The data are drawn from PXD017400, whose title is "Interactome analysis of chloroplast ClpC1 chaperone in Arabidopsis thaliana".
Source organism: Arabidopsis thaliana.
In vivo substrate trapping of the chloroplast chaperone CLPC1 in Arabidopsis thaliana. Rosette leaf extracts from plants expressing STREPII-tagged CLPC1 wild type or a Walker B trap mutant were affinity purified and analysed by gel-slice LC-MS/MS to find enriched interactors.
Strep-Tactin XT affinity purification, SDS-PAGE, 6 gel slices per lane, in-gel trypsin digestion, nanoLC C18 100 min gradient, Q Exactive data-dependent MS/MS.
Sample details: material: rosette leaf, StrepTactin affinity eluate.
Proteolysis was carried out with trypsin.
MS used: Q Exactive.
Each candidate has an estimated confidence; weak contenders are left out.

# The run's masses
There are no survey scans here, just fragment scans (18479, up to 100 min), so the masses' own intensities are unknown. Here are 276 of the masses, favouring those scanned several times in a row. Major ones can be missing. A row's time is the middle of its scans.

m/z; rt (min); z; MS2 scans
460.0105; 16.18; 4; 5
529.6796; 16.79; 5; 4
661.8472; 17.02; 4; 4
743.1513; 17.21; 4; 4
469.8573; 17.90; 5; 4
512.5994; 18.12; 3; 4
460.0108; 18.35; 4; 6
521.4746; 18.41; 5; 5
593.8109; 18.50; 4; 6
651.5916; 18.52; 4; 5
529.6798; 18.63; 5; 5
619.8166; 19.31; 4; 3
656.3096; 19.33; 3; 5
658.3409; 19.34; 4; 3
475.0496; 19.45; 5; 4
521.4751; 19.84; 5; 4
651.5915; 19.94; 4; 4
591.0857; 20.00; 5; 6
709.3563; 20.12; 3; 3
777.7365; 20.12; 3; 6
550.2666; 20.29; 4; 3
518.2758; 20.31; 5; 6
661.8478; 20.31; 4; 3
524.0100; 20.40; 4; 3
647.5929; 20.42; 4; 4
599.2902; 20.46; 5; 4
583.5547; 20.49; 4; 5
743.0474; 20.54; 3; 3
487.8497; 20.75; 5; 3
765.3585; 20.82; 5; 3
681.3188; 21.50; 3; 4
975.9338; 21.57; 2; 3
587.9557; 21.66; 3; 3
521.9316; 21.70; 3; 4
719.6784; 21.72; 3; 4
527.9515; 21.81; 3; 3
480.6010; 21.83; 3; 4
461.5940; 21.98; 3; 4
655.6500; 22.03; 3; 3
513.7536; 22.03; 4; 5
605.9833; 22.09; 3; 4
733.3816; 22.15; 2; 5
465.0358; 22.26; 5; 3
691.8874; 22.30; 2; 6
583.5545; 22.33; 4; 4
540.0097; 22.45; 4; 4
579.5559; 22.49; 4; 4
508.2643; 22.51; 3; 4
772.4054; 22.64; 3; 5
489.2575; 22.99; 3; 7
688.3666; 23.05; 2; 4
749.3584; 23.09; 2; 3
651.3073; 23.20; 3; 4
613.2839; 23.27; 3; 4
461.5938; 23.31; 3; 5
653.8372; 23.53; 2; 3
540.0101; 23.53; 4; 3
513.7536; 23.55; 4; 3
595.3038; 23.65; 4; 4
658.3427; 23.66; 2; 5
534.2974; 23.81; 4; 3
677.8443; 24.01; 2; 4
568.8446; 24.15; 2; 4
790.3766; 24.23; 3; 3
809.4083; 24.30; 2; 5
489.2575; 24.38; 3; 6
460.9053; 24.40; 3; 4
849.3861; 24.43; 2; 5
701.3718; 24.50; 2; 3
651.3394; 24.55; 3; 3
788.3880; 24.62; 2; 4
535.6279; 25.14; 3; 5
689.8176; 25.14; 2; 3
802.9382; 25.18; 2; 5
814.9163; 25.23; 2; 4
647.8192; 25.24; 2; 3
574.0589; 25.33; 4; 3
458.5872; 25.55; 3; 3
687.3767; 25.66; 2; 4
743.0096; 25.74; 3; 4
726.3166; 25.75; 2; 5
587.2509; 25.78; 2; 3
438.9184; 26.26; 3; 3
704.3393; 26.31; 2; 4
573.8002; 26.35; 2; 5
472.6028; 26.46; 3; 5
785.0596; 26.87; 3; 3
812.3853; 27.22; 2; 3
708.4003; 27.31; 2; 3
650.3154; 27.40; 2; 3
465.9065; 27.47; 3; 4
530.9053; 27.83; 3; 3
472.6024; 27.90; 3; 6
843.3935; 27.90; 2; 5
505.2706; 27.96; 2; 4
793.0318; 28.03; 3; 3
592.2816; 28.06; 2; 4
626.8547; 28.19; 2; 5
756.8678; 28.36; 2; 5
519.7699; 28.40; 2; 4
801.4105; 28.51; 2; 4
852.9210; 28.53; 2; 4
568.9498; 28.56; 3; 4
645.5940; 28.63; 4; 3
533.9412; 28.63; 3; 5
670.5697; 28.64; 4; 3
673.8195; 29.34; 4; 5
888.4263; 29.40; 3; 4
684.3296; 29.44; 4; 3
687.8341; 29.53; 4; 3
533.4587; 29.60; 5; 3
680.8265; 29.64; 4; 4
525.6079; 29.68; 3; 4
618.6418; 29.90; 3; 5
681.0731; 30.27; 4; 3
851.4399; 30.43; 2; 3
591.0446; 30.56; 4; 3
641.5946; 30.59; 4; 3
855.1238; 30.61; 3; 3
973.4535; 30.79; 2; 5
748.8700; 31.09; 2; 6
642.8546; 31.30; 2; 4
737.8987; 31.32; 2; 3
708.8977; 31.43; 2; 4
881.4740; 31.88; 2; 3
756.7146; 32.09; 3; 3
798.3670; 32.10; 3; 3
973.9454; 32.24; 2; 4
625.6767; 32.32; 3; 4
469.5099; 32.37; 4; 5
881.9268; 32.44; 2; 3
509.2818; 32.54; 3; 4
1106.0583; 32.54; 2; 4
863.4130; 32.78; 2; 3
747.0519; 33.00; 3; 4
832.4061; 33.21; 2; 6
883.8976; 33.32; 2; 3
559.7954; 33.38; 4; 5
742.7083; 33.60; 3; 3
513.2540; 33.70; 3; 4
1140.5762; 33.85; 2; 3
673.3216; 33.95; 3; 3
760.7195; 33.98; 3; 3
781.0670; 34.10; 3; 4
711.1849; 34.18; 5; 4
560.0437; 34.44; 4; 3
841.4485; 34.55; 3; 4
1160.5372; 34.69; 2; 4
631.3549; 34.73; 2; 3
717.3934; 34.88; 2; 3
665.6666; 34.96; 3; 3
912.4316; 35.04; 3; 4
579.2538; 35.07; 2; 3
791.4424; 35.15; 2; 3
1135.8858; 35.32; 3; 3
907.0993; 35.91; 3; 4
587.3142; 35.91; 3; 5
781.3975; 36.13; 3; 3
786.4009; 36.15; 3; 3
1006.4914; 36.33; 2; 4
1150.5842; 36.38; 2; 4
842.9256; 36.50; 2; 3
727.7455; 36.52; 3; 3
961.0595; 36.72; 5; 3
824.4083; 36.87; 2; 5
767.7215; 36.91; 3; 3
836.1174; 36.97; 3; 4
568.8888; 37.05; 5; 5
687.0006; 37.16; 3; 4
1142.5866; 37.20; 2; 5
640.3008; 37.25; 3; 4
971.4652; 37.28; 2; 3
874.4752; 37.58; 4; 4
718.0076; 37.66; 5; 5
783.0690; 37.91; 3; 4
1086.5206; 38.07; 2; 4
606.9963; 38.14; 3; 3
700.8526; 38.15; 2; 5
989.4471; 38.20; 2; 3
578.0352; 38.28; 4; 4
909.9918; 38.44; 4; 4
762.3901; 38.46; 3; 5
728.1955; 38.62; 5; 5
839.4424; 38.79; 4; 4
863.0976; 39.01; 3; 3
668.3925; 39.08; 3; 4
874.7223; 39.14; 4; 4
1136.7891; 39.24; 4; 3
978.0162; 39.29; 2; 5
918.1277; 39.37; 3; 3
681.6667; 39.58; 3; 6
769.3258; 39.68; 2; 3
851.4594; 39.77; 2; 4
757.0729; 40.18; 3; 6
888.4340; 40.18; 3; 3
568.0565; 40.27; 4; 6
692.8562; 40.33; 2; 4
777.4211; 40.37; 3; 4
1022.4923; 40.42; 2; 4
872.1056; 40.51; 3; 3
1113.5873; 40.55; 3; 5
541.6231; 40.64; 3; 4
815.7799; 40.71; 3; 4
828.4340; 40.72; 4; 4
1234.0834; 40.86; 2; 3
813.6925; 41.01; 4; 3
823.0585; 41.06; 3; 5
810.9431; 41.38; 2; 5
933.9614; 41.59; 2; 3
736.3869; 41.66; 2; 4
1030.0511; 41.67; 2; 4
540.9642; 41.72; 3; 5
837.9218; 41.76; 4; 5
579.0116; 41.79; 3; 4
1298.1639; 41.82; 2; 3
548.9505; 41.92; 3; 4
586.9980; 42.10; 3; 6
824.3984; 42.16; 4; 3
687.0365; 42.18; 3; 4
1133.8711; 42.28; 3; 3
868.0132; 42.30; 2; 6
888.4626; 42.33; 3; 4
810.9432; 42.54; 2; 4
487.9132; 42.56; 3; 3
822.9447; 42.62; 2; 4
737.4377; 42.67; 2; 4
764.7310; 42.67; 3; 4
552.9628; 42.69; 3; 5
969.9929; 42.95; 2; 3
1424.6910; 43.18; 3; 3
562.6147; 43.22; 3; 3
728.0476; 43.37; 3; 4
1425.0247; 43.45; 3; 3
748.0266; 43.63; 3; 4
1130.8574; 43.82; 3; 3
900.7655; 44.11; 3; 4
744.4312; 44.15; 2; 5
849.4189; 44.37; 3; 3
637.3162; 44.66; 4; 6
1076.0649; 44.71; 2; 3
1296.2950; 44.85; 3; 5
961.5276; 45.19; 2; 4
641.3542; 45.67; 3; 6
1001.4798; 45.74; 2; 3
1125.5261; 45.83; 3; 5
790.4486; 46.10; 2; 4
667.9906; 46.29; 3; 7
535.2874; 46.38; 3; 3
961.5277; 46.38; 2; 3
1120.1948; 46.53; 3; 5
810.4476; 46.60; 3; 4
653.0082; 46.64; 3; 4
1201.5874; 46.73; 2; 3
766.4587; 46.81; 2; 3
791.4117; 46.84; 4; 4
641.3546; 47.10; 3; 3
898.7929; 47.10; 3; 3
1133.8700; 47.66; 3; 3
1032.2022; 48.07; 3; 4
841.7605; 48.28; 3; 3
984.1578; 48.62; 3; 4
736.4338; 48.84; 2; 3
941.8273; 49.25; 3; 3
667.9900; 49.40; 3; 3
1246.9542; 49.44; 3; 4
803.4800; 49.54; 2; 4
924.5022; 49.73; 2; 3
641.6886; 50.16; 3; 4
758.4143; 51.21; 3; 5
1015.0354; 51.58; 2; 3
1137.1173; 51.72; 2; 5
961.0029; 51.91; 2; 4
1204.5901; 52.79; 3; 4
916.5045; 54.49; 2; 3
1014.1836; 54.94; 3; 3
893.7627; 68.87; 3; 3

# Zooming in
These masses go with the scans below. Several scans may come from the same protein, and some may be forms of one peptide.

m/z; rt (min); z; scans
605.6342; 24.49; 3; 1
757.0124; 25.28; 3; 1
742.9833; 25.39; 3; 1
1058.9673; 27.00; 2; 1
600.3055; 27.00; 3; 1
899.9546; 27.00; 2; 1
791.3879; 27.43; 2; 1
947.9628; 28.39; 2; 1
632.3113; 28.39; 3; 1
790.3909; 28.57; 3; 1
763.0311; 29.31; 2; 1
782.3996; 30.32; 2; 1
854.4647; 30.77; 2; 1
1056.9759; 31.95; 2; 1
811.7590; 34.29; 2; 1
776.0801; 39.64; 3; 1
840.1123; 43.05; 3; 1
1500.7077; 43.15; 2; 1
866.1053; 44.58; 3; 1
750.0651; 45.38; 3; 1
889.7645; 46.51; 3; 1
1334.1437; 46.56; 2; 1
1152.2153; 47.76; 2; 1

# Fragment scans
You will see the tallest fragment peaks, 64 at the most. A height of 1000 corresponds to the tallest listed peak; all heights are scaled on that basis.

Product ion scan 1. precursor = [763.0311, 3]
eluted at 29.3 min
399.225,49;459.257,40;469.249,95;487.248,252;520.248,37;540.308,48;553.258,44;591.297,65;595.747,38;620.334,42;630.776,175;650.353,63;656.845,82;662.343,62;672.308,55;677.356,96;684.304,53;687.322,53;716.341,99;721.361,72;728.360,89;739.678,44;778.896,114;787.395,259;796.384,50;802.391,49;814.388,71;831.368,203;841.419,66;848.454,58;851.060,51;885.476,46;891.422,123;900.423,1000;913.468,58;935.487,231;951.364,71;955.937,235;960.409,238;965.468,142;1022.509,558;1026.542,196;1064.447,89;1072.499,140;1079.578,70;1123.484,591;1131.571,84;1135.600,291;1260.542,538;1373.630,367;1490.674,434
Fragment ions: 553.258 y4, 684.304 y5, 831.368 y6, 960.409 y7, 1123.484 y8, 1260.542 y9, 630.776 y9 2+, 1373.630 y10, 687.322 y10 2+, 900.423 y14 2+, 1072.499 y17 2+, 487.248 b5, 814.388 b8, 913.468 b9, 1026.542 b10, 728.360 b13 2+, 891.422 y14-H2O 2+, 955.937 y15-H2O 2+, 469.249 b5-H2O, 796.384 b8-H2O, 459.257 a5, 885.476 a9, 540.308 internal-PETVL
Candidates, best first:
#1 AASKEPETVLHYEFMQDYK picked at isotope +1	very high, 99%

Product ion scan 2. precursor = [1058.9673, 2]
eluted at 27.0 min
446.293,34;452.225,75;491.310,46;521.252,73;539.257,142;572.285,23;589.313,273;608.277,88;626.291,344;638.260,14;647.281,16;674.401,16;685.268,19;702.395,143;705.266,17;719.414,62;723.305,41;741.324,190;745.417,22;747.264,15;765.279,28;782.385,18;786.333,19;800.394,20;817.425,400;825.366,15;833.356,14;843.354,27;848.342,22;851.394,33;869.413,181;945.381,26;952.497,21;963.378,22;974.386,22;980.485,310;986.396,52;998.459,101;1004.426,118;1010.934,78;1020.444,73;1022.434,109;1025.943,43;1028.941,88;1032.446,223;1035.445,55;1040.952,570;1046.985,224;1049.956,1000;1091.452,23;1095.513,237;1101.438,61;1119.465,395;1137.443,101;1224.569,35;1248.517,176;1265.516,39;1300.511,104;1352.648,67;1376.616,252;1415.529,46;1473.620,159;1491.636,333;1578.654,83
Fragment ions: 452.225 y3, 539.257 y4, 626.291 y5, 741.324 y6, 869.413 y7, 998.459 y8, 1137.443 y9, 1300.511 y10, 1415.529 y11, 589.313 b5, 702.395 b6, 817.425 b7, 980.485 b8, 1119.465 b9, 1248.517 b10, 1376.616 b11, 1491.636 b12, 1578.654 b13, 833.356 b14 2+, 521.252 y4-H2O, 608.277 y5-H2O, 723.305 y6-H2O, 851.394 y7-H2O, 572.285 b5-NH3, 800.394 b7-NH3, 1473.620 b12-H2O, 674.401 a6, 952.497 a8, 1049.956 p-H2O 2+
Candidates, best first:
#1 RIGFDLDYDEKDSSYNR with an aluminium ion in place of three protons (+23.958 Da); the site is not settled	high, 90%

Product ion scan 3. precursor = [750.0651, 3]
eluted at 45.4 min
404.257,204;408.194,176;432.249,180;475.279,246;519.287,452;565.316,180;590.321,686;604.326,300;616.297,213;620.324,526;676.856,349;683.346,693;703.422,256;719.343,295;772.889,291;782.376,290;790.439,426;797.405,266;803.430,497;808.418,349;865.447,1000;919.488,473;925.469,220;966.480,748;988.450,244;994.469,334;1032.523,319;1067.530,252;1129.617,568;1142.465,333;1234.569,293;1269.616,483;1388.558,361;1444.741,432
Fragment ions: 432.249 y4, 519.287 y5, 590.321 y6, 790.439 y8, 919.488 y9, 1129.617 y11, 565.316 y11 2+, 1444.741 y14, 1032.523 b9, 408.194 internal-MLY
Candidates, best first:
#1 IMLYSPVPMSPLESLASSAVR	high, 90%

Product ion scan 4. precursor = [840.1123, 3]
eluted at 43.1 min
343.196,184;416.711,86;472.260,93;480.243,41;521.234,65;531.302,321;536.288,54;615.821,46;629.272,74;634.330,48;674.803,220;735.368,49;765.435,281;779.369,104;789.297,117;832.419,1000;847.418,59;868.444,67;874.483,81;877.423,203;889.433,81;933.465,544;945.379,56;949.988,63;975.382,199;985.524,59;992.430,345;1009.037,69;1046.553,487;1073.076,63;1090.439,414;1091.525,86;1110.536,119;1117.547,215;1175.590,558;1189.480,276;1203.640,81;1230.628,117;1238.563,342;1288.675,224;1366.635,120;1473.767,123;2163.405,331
Fragment ions: 521.234 y5, 735.368 y7, 832.419 y8, 416.711 y8 2+, 933.465 y9, 1046.553 y10, 1175.590 y11, 1288.675 y12, 874.483 b8, 1117.547 b10, 1230.628 b11, 615.821 b11 2+
Candidates, best first:
#1 GKEM[Oxidation]LSLVENLLEITPTISSGDR	high, 90%

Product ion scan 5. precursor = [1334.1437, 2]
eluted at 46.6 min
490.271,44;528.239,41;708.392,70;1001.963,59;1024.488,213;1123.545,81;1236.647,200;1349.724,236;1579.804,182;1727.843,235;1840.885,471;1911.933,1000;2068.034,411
Fragment ions: 490.271 y4, 708.392 y6, 1024.488 y9, 1123.545 y10, 1236.647 y11, 1349.724 y12, 1579.804 y14, 1840.885 y16, 1911.933 y17, 2068.034 y19
Candidates, best first:
#1 VENQEGVANFDDILVNSDAFMIAR	high, 90%

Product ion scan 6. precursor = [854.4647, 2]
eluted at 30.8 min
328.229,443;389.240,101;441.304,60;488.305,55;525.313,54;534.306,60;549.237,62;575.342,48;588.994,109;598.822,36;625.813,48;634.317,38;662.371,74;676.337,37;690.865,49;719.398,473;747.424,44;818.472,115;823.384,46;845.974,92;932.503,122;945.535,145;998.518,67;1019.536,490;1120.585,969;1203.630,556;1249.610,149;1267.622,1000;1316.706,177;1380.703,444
Fragment ions: 389.240 y3, 488.305 y4, 575.342 y5, 662.371 y6, 719.398 y7, 818.472 y8, 932.503 y9, 1019.536 y10, 1120.585 y11, 1267.622 y12, 634.317 y12 2+, 1380.703 y13, 690.865 y13 2+, 328.229 b3, 441.304 b4, 1203.630 y12-CH4SO, 1249.610 y12-H2O, 625.813 y12-NH3 2+, 1316.706 y13-CH4SO
Candidates, best first:
#1 TLLIM[Oxidation]TSNVGSSVIEK	very high, 99%

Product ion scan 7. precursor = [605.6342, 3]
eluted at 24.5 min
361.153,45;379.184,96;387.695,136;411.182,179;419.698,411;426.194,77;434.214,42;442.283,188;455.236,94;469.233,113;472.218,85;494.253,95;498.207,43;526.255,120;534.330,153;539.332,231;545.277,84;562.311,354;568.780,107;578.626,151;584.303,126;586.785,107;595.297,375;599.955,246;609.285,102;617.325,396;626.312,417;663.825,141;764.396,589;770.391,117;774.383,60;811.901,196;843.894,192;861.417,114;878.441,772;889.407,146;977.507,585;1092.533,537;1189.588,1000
Fragment ions: 617.325 y5, 764.396 y6, 878.441 y7, 977.507 y8, 1092.533 y9, 1189.588 y10, 595.297 y10 2+, 663.825 y11 2+, 770.391 y13 2+, 843.894 y14 2+, 626.312 b5, 419.698 b7 2+, 469.233 b8 2+, 526.255 b9 2+, 861.417 y7-NH3, 586.785 y10-NH3 2+, 811.901 y14-CH4SO 2+, 472.218 b4-NH3, 562.311 b5-CH4SO, 609.285 b5-NH3, 411.182 b7-NH3 2+, 584.303 p-CH4SO 3+, 599.955 p-NH3 3+, 361.153 internal-M[Oxidation]NV
Candidates, best first:
#1 KM[Oxidation]NVHPDVNFEELAR	very high, 99%

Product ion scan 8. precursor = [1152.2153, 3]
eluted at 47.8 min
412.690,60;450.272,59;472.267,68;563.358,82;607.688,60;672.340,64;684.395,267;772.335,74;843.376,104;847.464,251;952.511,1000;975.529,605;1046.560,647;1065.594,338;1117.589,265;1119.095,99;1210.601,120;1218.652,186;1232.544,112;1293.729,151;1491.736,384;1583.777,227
Fragment ions: 684.395 y6, 847.464 y7, 975.529 y9, 1046.560 y10, 1117.589 y11, 1218.652 y12, 1491.736 y15, 772.335 b8, 843.376 b9
Candidates, best first:
#1 AEATDVANAVLDGTDC[Carbamidomethyl]VM[Oxidation]LSGETAAGAYPELAVR picked at isotope +1	high, 90%

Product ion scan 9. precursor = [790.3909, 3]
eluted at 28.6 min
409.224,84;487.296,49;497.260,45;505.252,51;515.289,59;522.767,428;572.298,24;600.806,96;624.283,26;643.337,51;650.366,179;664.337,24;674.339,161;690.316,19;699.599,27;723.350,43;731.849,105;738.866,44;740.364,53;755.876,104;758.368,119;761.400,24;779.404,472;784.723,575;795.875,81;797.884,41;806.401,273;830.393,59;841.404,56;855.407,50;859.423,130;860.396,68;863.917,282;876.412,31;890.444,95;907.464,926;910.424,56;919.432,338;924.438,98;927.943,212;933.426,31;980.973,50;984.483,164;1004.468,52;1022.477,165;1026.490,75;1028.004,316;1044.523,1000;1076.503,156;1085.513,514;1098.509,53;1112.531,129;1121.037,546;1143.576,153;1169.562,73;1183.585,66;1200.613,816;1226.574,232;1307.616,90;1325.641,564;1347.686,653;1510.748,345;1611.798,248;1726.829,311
Fragment ions: 409.224 y3, 650.366 y5, 779.404 y6, 907.464 y7, 1044.523 y8, 522.767 y8 2+, 1143.576 y9, 572.298 y9 2+, 1200.613 y10, 600.806 y10 2+, 1347.686 y11, 674.339 y11 2+, 1510.748 y12, 755.876 y12 2+, 1611.798 y13, 806.401 y13 2+, 1726.829 y14, 863.917 y14 2+, 927.943 y15 2+, 984.483 y16 2+, 1028.004 y17 2+, 1085.513 y18 2+, 1121.037 y19 2+, 515.289 b5, 643.337 b6, 758.368 b7, 859.423 b8, 1022.477 b9, 1169.562 b10, 1226.574 b11, 1325.641 b12, 731.849 b13 2+, 795.875 b14 2+, 860.396 b15 2+, 924.438 b16 2+, 980.973 b17 2+, 761.400 y6-H2O, 890.444 y7-NH3, 1183.585 y10-NH3, 797.884 y13-NH3 2+, 855.407 y14-NH3 2+, 919.432 y15-NH3 2+, 1076.503 y18-H2O 2+, 1112.531 y19-NH3 2+, 740.364 b7-H2O, 841.404 b8-H2O, 1004.468 b9-H2O, 1307.616 b12-H2O, 723.350 b13-NH3 2+, 784.723 p-NH3 3+
Candidates, best first:
#1 KADSLQDTYFGVHQEQLYAR	very high, 99%

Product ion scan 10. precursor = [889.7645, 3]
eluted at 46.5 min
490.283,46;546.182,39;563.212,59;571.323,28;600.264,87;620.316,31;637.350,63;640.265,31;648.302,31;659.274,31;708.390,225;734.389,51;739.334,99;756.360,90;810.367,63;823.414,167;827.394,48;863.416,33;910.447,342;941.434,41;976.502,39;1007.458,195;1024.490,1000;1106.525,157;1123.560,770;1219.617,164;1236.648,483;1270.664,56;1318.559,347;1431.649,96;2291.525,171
The same neutral mass as scan 5, at another charge and at about the same time. Shared peaks include that scan's y4, y6, y9, y10 and y11.
Fragment ions: 490.283 y4, 637.350 y5, 708.390 y6, 823.414 y7, 910.447 y8, 1024.490 y9, 1123.560 y10, 1236.648 y11, 600.264 b5, 756.360 b7, 827.394 b8, 941.434 b9, 1318.559 b12, 1431.649 b13, 1007.458 y9-NH3, 1106.525 y10-NH3, 1219.617 y11-NH3, 640.265 b6-NH3, 739.334 b7-NH3, 810.367 b8-NH3
Candidates, best first:
#1 VENQEGVANFDDILVNSDAFMIAR	very high, 99%

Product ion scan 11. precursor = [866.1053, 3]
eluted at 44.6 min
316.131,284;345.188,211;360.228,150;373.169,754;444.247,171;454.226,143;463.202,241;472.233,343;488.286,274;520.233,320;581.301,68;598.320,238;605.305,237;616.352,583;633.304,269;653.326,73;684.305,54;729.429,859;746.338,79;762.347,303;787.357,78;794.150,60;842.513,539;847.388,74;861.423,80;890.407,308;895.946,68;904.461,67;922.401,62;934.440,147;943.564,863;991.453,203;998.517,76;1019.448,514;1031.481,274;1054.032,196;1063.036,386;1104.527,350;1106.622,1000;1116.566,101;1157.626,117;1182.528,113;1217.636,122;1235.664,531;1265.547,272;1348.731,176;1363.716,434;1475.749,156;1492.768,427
Fragment ions: 360.228 y3, 488.286 y4, 616.352 y5, 729.429 y6, 842.513 y7, 943.564 y8, 1106.622 y9, 1235.664 y10, 1363.716 y11, 1492.768 y12, 1063.036 y17 2+, 373.169 b4, 472.233 b5, 787.357 b7, 934.440 b8, 991.453 b9, 1104.527 b10, 1217.636 y10-H2O, 1475.749 y12-NH3, 1054.032 y17-H2O 2+, 454.226 b5-H2O, 444.247 a5, 316.131 internal-PW[Dioxidation], 463.202 internal-PW[Dioxidation]F, 633.304 internal-PW[Dioxidation]FGI, 762.347 internal-PW[Dioxidation]FGIE
Candidates, best first:
#1 VSGEVPW[Dioxidation]FGIEQEYTLLQQNVK	high, 85%

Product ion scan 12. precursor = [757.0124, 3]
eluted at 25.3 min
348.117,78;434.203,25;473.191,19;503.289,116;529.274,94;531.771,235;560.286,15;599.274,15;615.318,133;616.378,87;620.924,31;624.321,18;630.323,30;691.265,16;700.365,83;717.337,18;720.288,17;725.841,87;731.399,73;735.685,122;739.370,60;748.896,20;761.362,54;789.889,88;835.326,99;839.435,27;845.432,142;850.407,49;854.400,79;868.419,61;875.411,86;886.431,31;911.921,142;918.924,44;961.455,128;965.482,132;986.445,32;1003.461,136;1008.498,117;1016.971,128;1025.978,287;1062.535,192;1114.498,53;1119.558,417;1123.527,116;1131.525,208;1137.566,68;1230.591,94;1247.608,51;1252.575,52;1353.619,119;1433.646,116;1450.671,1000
Fragment ions: 503.289 y5, 616.378 y6, 731.399 y7, 845.432 y8, 1008.498 y9, 1123.527 y10, 1252.575 y11, 1353.619 y12, 1450.671 y13, 725.841 y13 2+, 789.889 y14 2+, 854.400 y15 2+, 911.921 y16 2+, 961.455 y17 2+, 1025.978 y18 2+, 348.117 b3, 691.265 b6, 1433.646 y13-NH3, 717.337 y13-NH3 2+, 1016.971 y18-H2O 2+, 473.191 internal-EVDE, 720.288 internal-PTEDYN
Candidates, best first:
#1 AM[Oxidation]EVDEKPTEDYNDIGGLEK	very high, 99%

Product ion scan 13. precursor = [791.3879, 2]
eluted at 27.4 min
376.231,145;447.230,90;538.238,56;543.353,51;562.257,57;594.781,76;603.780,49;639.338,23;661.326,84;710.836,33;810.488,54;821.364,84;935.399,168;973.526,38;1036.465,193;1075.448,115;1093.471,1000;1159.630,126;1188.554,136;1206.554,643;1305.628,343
Fragment ions: 447.230 y4, 562.257 y5, 661.326 y6, 821.364 y7, 935.399 y8, 1093.471 y10, 1206.554 y11, 603.780 y11 2+, 1305.628 y12, 1075.448 y10-H2O, 538.238 y10-H2O 2+, 1188.554 y11-H2O, 594.781 y11-H2O 2+
Candidates, best first:
#1 LYVLGTNC[Carbamidomethyl]VDNGTR	very high, 99%

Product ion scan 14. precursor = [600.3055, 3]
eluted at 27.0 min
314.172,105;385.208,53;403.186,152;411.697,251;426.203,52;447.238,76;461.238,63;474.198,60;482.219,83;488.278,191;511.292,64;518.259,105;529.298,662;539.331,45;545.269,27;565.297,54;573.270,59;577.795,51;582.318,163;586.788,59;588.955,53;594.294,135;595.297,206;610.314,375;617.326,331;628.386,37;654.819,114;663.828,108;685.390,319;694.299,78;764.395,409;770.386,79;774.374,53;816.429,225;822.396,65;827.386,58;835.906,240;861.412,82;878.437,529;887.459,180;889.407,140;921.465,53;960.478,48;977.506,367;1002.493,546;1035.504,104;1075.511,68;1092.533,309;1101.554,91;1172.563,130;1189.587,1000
Against scan 7, this peptide measures about 15.99 Da lighter. Recurring here: scan 7's y6, y7, y8, y9, y10, y10 2+, y11 2+ and y13 2+. Shifted by that mass, divided by the ion's charge: scan 7's b5 to 610.314, b7 2+ to 411.697, b8 2+ to 461.238, b9 2+ to 518.259, y14 2+ to 835.906.
Fragment ions: 488.278 y4, 617.326 y5, 764.395 y6, 878.437 y7, 977.506 y8, 1092.533 y9, 1189.587 y10, 595.297 y10 2+, 663.828 y11 2+, 770.386 y13 2+, 835.906 y14 2+, 610.314 b5, 822.396 b7, 411.697 b7 2+, 921.465 b8, 461.238 b8 2+, 1035.504 b9, 518.259 b9 2+, 861.412 y7-NH3, 960.478 y8-NH3, 1075.511 y9-NH3, 1172.563 y10-NH3, 586.788 y10-NH3 2+, 654.819 y11-H2O 2+, 827.386 y14-NH3 2+, 403.186 b7-NH3 2+, 582.318 a5, 594.294 p-H2O 3+, 482.219 internal-MNVH
Candidates, best first:
#1 KMNVHPDVNFEELAR	very high, 99%
Probable co-eluting peptide: VVDAMGVPIDGK [z=2] - 314.172 b3, 385.208 b4, 529.298 y5, 573.270 b6, 685.390 y7, 816.429 y8, 1002.493 y10

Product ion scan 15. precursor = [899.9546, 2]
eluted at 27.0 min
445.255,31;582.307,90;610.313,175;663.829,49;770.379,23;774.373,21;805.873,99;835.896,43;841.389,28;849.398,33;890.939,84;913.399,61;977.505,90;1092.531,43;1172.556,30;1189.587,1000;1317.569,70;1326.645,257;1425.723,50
Same neutral mass as scan 14, at another charge and at about the same time. Recurring here: that scan's b5, y8, y9, y10, y11 2+, y13 2+ and y14 2+.
Fragment ions: 977.505 y8, 1092.531 y9, 1189.587 y10, 1326.645 y11, 663.829 y11 2+, 1425.723 y12, 770.379 y13 2+, 835.896 y14 2+, 610.313 b5, 1172.556 y10-NH3, 890.939 p-H2O 2+
Candidates, best first:
#1 KMNVHPDVNFEELAR	very high, 99%

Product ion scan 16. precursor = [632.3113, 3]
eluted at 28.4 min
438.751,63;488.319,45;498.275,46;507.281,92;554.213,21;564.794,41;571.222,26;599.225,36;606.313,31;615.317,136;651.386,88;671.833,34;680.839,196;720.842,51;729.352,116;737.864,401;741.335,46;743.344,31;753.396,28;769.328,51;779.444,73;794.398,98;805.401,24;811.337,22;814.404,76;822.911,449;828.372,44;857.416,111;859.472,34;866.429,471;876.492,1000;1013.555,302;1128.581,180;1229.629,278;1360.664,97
Fragment ions: 488.319 y4, 651.386 y5, 779.444 y6, 876.492 y7, 438.751 y7 2+, 1013.555 y8, 507.281 y8 2+, 1128.581 y9, 564.794 y9 2+, 1229.629 y10, 615.317 y10 2+, 1360.664 y11, 680.839 y11 2+, 737.864 y12 2+, 794.398 y13 2+, 822.911 y14 2+, 866.429 y15 2+, 859.472 y7-NH3, 498.275 y8-H2O 2+, 606.313 y10-H2O 2+, 671.833 y11-H2O 2+, 729.352 y12-NH3 2+, 814.404 y14-NH3 2+, 857.416 y15-H2O 2+
Candidates, best first:
#1 YSGLNMTDHPQYITVR	very high, 99%

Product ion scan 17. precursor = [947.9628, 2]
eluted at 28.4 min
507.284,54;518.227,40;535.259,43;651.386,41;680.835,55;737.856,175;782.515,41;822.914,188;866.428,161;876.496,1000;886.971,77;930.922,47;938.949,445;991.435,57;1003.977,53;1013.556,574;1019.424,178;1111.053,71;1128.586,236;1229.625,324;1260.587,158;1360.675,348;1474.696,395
Same neutral mass as scan 16, at another charge and at about the same time. The peaks in common include scan 16's y8 2+, y9, y10, y11, y11 2+, y12 2+, y14 2+ and y15 2+.
Fragment ions: 651.386 y5, 876.496 y7, 1013.556 y8, 507.284 y8 2+, 1128.586 y9, 1229.625 y10, 1360.675 y11, 680.835 y11 2+, 1474.696 y12, 737.856 y12 2+, 822.914 y14 2+, 866.428 y15 2+, 535.259 b5, 1019.424 b9, 518.227 b5-NH3, 991.435 a9, 938.949 p-H2O 2+
Candidates, best first:
#1 YSGLNMTDHPQYITVR	very high, 99%

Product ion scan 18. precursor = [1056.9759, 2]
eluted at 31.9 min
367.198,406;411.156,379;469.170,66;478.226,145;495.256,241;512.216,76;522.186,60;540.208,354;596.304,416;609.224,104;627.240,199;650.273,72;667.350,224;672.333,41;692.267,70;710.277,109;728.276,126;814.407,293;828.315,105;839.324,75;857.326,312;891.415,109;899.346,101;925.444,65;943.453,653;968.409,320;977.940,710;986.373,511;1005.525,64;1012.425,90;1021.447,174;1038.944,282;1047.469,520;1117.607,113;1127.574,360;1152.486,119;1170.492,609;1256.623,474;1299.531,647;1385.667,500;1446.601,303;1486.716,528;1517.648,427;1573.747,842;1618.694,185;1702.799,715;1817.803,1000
Fragment ions: 367.198 y3, 495.256 y4, 596.304 y5, 667.350 y6, 814.407 y7, 943.453 y8, 1127.574 y10, 1256.623 y11, 1385.667 y12, 1486.716 y13, 1573.747 y14, 1702.799 y15, 1817.803 y16, 977.940 y17 2+, 1021.447 y18 2+, 411.156 b4, 540.208 b5, 627.240 b6, 728.276 b7, 857.326 b8, 986.373 b9, 1170.492 b11, 1299.531 b12, 650.273 b12 2+, 1446.601 b13, 1517.648 b14, 1618.694 b15, 478.226 y4-NH3, 925.444 y8-H2O, 522.186 b5-H2O, 609.224 b6-H2O, 710.277 b7-H2O, 839.324 b8-H2O, 1152.486 b11-H2O, 469.170 internal-SHDE
Candidates, best first:
#1 ASHDESTEEAIEFATQYGK	very high, 99%

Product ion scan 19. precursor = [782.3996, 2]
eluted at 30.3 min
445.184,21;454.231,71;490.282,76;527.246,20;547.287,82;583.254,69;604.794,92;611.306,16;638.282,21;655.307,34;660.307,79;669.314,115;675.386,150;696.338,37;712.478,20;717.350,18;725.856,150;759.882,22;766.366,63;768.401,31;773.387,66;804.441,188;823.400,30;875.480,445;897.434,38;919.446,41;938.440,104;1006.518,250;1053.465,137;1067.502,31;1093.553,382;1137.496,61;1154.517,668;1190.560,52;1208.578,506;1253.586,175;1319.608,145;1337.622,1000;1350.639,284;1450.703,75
Fragment ions: 490.282 y4, 804.441 y6, 875.480 y7, 1006.518 y8, 1093.553 y9, 1208.578 y10, 604.794 y10 2+, 1337.622 y11, 669.314 y11 2+, 1450.703 y12, 725.856 y12 2+, 1190.560 y10-H2O, 1319.608 y11-H2O, 660.307 y11-H2O 2+, 717.350 y12-NH3 2+, 773.387 p-H2O 2+
Candidates, best first:
#1 LLEDSMAEK[Carbamidomethyl]MLAR	low, 50%
#2 LLEDSMAE[Carbamidomethyl]KMLAR	very low, 25%

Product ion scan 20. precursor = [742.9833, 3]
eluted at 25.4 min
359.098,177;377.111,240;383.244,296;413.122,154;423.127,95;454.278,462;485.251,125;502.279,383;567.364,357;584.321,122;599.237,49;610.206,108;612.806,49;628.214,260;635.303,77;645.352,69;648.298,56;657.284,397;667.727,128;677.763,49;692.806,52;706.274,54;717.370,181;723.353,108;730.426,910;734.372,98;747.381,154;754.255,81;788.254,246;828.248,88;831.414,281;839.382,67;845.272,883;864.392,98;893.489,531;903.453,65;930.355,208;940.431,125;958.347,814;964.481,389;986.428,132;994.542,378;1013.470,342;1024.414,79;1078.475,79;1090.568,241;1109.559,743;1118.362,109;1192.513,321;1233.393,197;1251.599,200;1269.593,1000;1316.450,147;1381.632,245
Fragment ions: 383.244 y3, 454.278 y4, 567.364 y5, 730.426 y6, 893.489 y7, 994.542 y8, 1109.559 y9, 1269.593 y10, 635.303 y10 2+, 864.392 y14 2+, 413.122 b3, 628.214 b5, 788.254 b6, 845.272 b7, 958.347 b8, 1118.362 b9, 1233.393 b10, 667.727 b11 2+, 1251.599 y10-H2O, 610.206 b5-H2O, 828.248 b7-NH3, 1316.450 b11-H2O, 930.355 a8, 377.111 internal-C[Carbamidomethyl]DT, 485.251 internal-YIAH
Candidates, best first:
#1 DHC[Carbamidomethyl]SQC[Carbamidomethyl]GLC[Carbamidomethyl]DTYYIAHVK	very high, 99%

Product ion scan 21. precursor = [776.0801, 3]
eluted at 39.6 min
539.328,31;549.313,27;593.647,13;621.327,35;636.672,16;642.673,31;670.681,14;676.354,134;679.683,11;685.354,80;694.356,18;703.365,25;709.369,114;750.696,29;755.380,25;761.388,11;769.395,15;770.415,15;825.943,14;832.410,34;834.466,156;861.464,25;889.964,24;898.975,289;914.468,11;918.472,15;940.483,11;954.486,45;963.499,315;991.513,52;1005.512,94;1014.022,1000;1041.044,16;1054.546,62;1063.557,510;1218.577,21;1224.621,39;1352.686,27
Fragment ions: 549.313 y4, 621.327 y9 2+, 685.354 y10 2+, 898.975 y13 2+, 963.499 y14 2+, 1014.022 y15 2+, 1063.557 y16 2+, 709.369 y16 3+, 1224.621 y9-NH3, 1352.686 y10-NH3, 676.354 y10-H2O 2+, 769.395 y11-NH3 2+, 825.943 y12-NH3 2+, 889.964 y13-H2O 2+, 1005.512 y15-NH3 2+, 1054.546 y16-H2O 2+, 954.486 b15-NH3 2+
Candidates, best first:
#1 SLVTEELK[Carbamidomethyl]QYFRPEFLNR	low, 40%

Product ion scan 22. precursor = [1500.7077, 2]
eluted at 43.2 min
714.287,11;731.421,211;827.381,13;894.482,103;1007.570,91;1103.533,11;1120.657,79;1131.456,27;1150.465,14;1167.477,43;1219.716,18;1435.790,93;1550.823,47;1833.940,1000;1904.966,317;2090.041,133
Fragment ions: 731.421 y6, 894.482 y7, 1007.570 y8, 1120.657 y9, 1219.716 y10, 1435.790 y12, 1550.823 y13, 1833.940 y16, 1904.966 y17, 2090.041 y19, 1167.477 b11, 1150.465 b11-NH3
Candidates, best first:
#1 WNYDGSSTGQAPGEDSEVILYPQAIFR	high, 90%

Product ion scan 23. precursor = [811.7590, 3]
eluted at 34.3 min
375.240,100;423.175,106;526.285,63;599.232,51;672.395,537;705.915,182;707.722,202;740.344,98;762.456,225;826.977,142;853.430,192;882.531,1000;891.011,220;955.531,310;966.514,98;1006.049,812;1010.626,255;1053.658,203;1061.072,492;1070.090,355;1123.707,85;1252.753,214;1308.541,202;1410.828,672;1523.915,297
Fragment ions: 672.395 y6, 882.531 y8, 1010.626 y9, 1123.707 y10, 1252.753 y11, 1410.828 y13, 705.915 y13 2+, 1523.915 y14, 762.456 y14 2+, 826.977 y15 2+, 891.011 y16 2+, 955.531 y17 2+, 1006.049 y18 2+, 1070.090 y19 2+, 423.175 b3, 1061.072 y19-H2O 2+, 526.285 internal-PSLID
Candidates, best first:
#1 MYQTEQELGTEIKPIPSLIDK	very high, 99%

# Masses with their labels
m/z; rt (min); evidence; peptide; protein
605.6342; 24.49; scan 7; KM[Oxidation]NVHPDVNFEELAR; RPT5A
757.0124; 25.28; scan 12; AM[Oxidation]EVDEKPTEDYNDIGGLEK; RPT5A (or a close relative)
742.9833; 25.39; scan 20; DHC[Carbamidomethyl]SQC[Carbamidomethyl]GLC[Carbamidomethyl]DTYYIAHVK; HCAR
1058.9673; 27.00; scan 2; RIGFDLDYDEKDSSYNR, carrying an aluminium ion in place of three protons (+23.958 Da) at an undetermined site; CLPC1
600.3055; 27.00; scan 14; KMNVHPDVNFEELAR; RPT5A
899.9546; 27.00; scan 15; KMNVHPDVNFEELAR; RPT5A
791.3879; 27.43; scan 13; LYVLGTNC[Carbamidomethyl]VDNGTR; HCAR
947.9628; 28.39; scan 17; YSGLNMTDHPQYITVR; HCAR
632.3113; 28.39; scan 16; YSGLNMTDHPQYITVR; HCAR
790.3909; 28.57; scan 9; KADSLQDTYFGVHQEQLYAR; HCAR
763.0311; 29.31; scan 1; AASKEPETVLHYEFMQDYK picked at isotope +1; HCAR
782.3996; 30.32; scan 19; LLEDSMAEK[Carbamidomethyl]MLAR (only a guess); CLPC1, if the peptide is right
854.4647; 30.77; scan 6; TLLIM[Oxidation]TSNVGSSVIEK; CLPC1 (or a close relative)
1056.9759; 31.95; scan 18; ASHDESTEEAIEFATQYGK; Pyruvate kinase (A0A178UH02)
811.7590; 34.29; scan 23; MYQTEQELGTEIKPIPSLIDK; RH6
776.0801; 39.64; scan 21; SLVTEELK[Carbamidomethyl]QYFRPEFLNR (only a guess); CLPC1 (or a close relative), if the peptide is right
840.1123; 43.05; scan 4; GKEM[Oxidation]LSLVENLLEITPTISSGDR; HCAR
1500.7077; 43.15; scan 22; WNYDGSSTGQAPGEDSEVILYPQAIFR; GLN2
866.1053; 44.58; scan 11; VSGEVPW[Dioxidation]FGIEQEYTLLQQNVK; GLN2
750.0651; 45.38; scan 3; IMLYSPVPMSPLESLASSAVR; Pyruvate kinase (A0A178UH02)
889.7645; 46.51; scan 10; VENQEGVANFDDILVNSDAFMIAR; Pyruvate kinase (A0A178UH02)
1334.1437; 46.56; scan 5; VENQEGVANFDDILVNSDAFMIAR; Pyruvate kinase (A0A178UH02)
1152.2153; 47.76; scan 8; AEATDVANAVLDGTDC[Carbamidomethyl]VM[Oxidation]LSGETAAGAYPELAVR picked at isotope +1; Pyruvate kinase (A0A178UH02)

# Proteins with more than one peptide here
- Scans 1, 4, 9, 13, 16, 17 and 20: 6 peptides of 7-hydroxymethyl chlorophyll a reductase, chloroplastic (HCAR, Q8GS60). These scans cover residues 60-77, 103-122, 228-241, 250-268, 322-337 and 341-363 of its 462 residues.
- Scans 2 and 6: 2 peptides of Chaperone protein ClpC1, chloroplastic (CLPC1, Q9FI56). These scans cover residues 752-767 and 771-787 of its 929 residues. 1 of the peptides could also come from a close relative. Scans 19 and 21 may belong here too.
- Scans 3, 5, 8, 10 and 18: 4 peptides of Pyruvate kinase (AXX17_At5g55530, A0A178UH02). These scans cover residues 229-252, 301-334, 356-376 and 451-469 of its 498 residues.
- Scans 7, 12, 14 and 15: 2 peptides of 26S proteasome regulatory subunit 6A homolog A (RPT5A, Q9SEI2). These scans cover residues 159-178 and 357-371 of its 424 residues. 1 of the peptides could also come from a close relative.
- Scans 11 and 22: 2 peptides of Glutamine synthetase, chloroplastic/mitochondrial (GLN2, Q43127). These scans cover residues 111-137 and 177-198 of its 430 residues.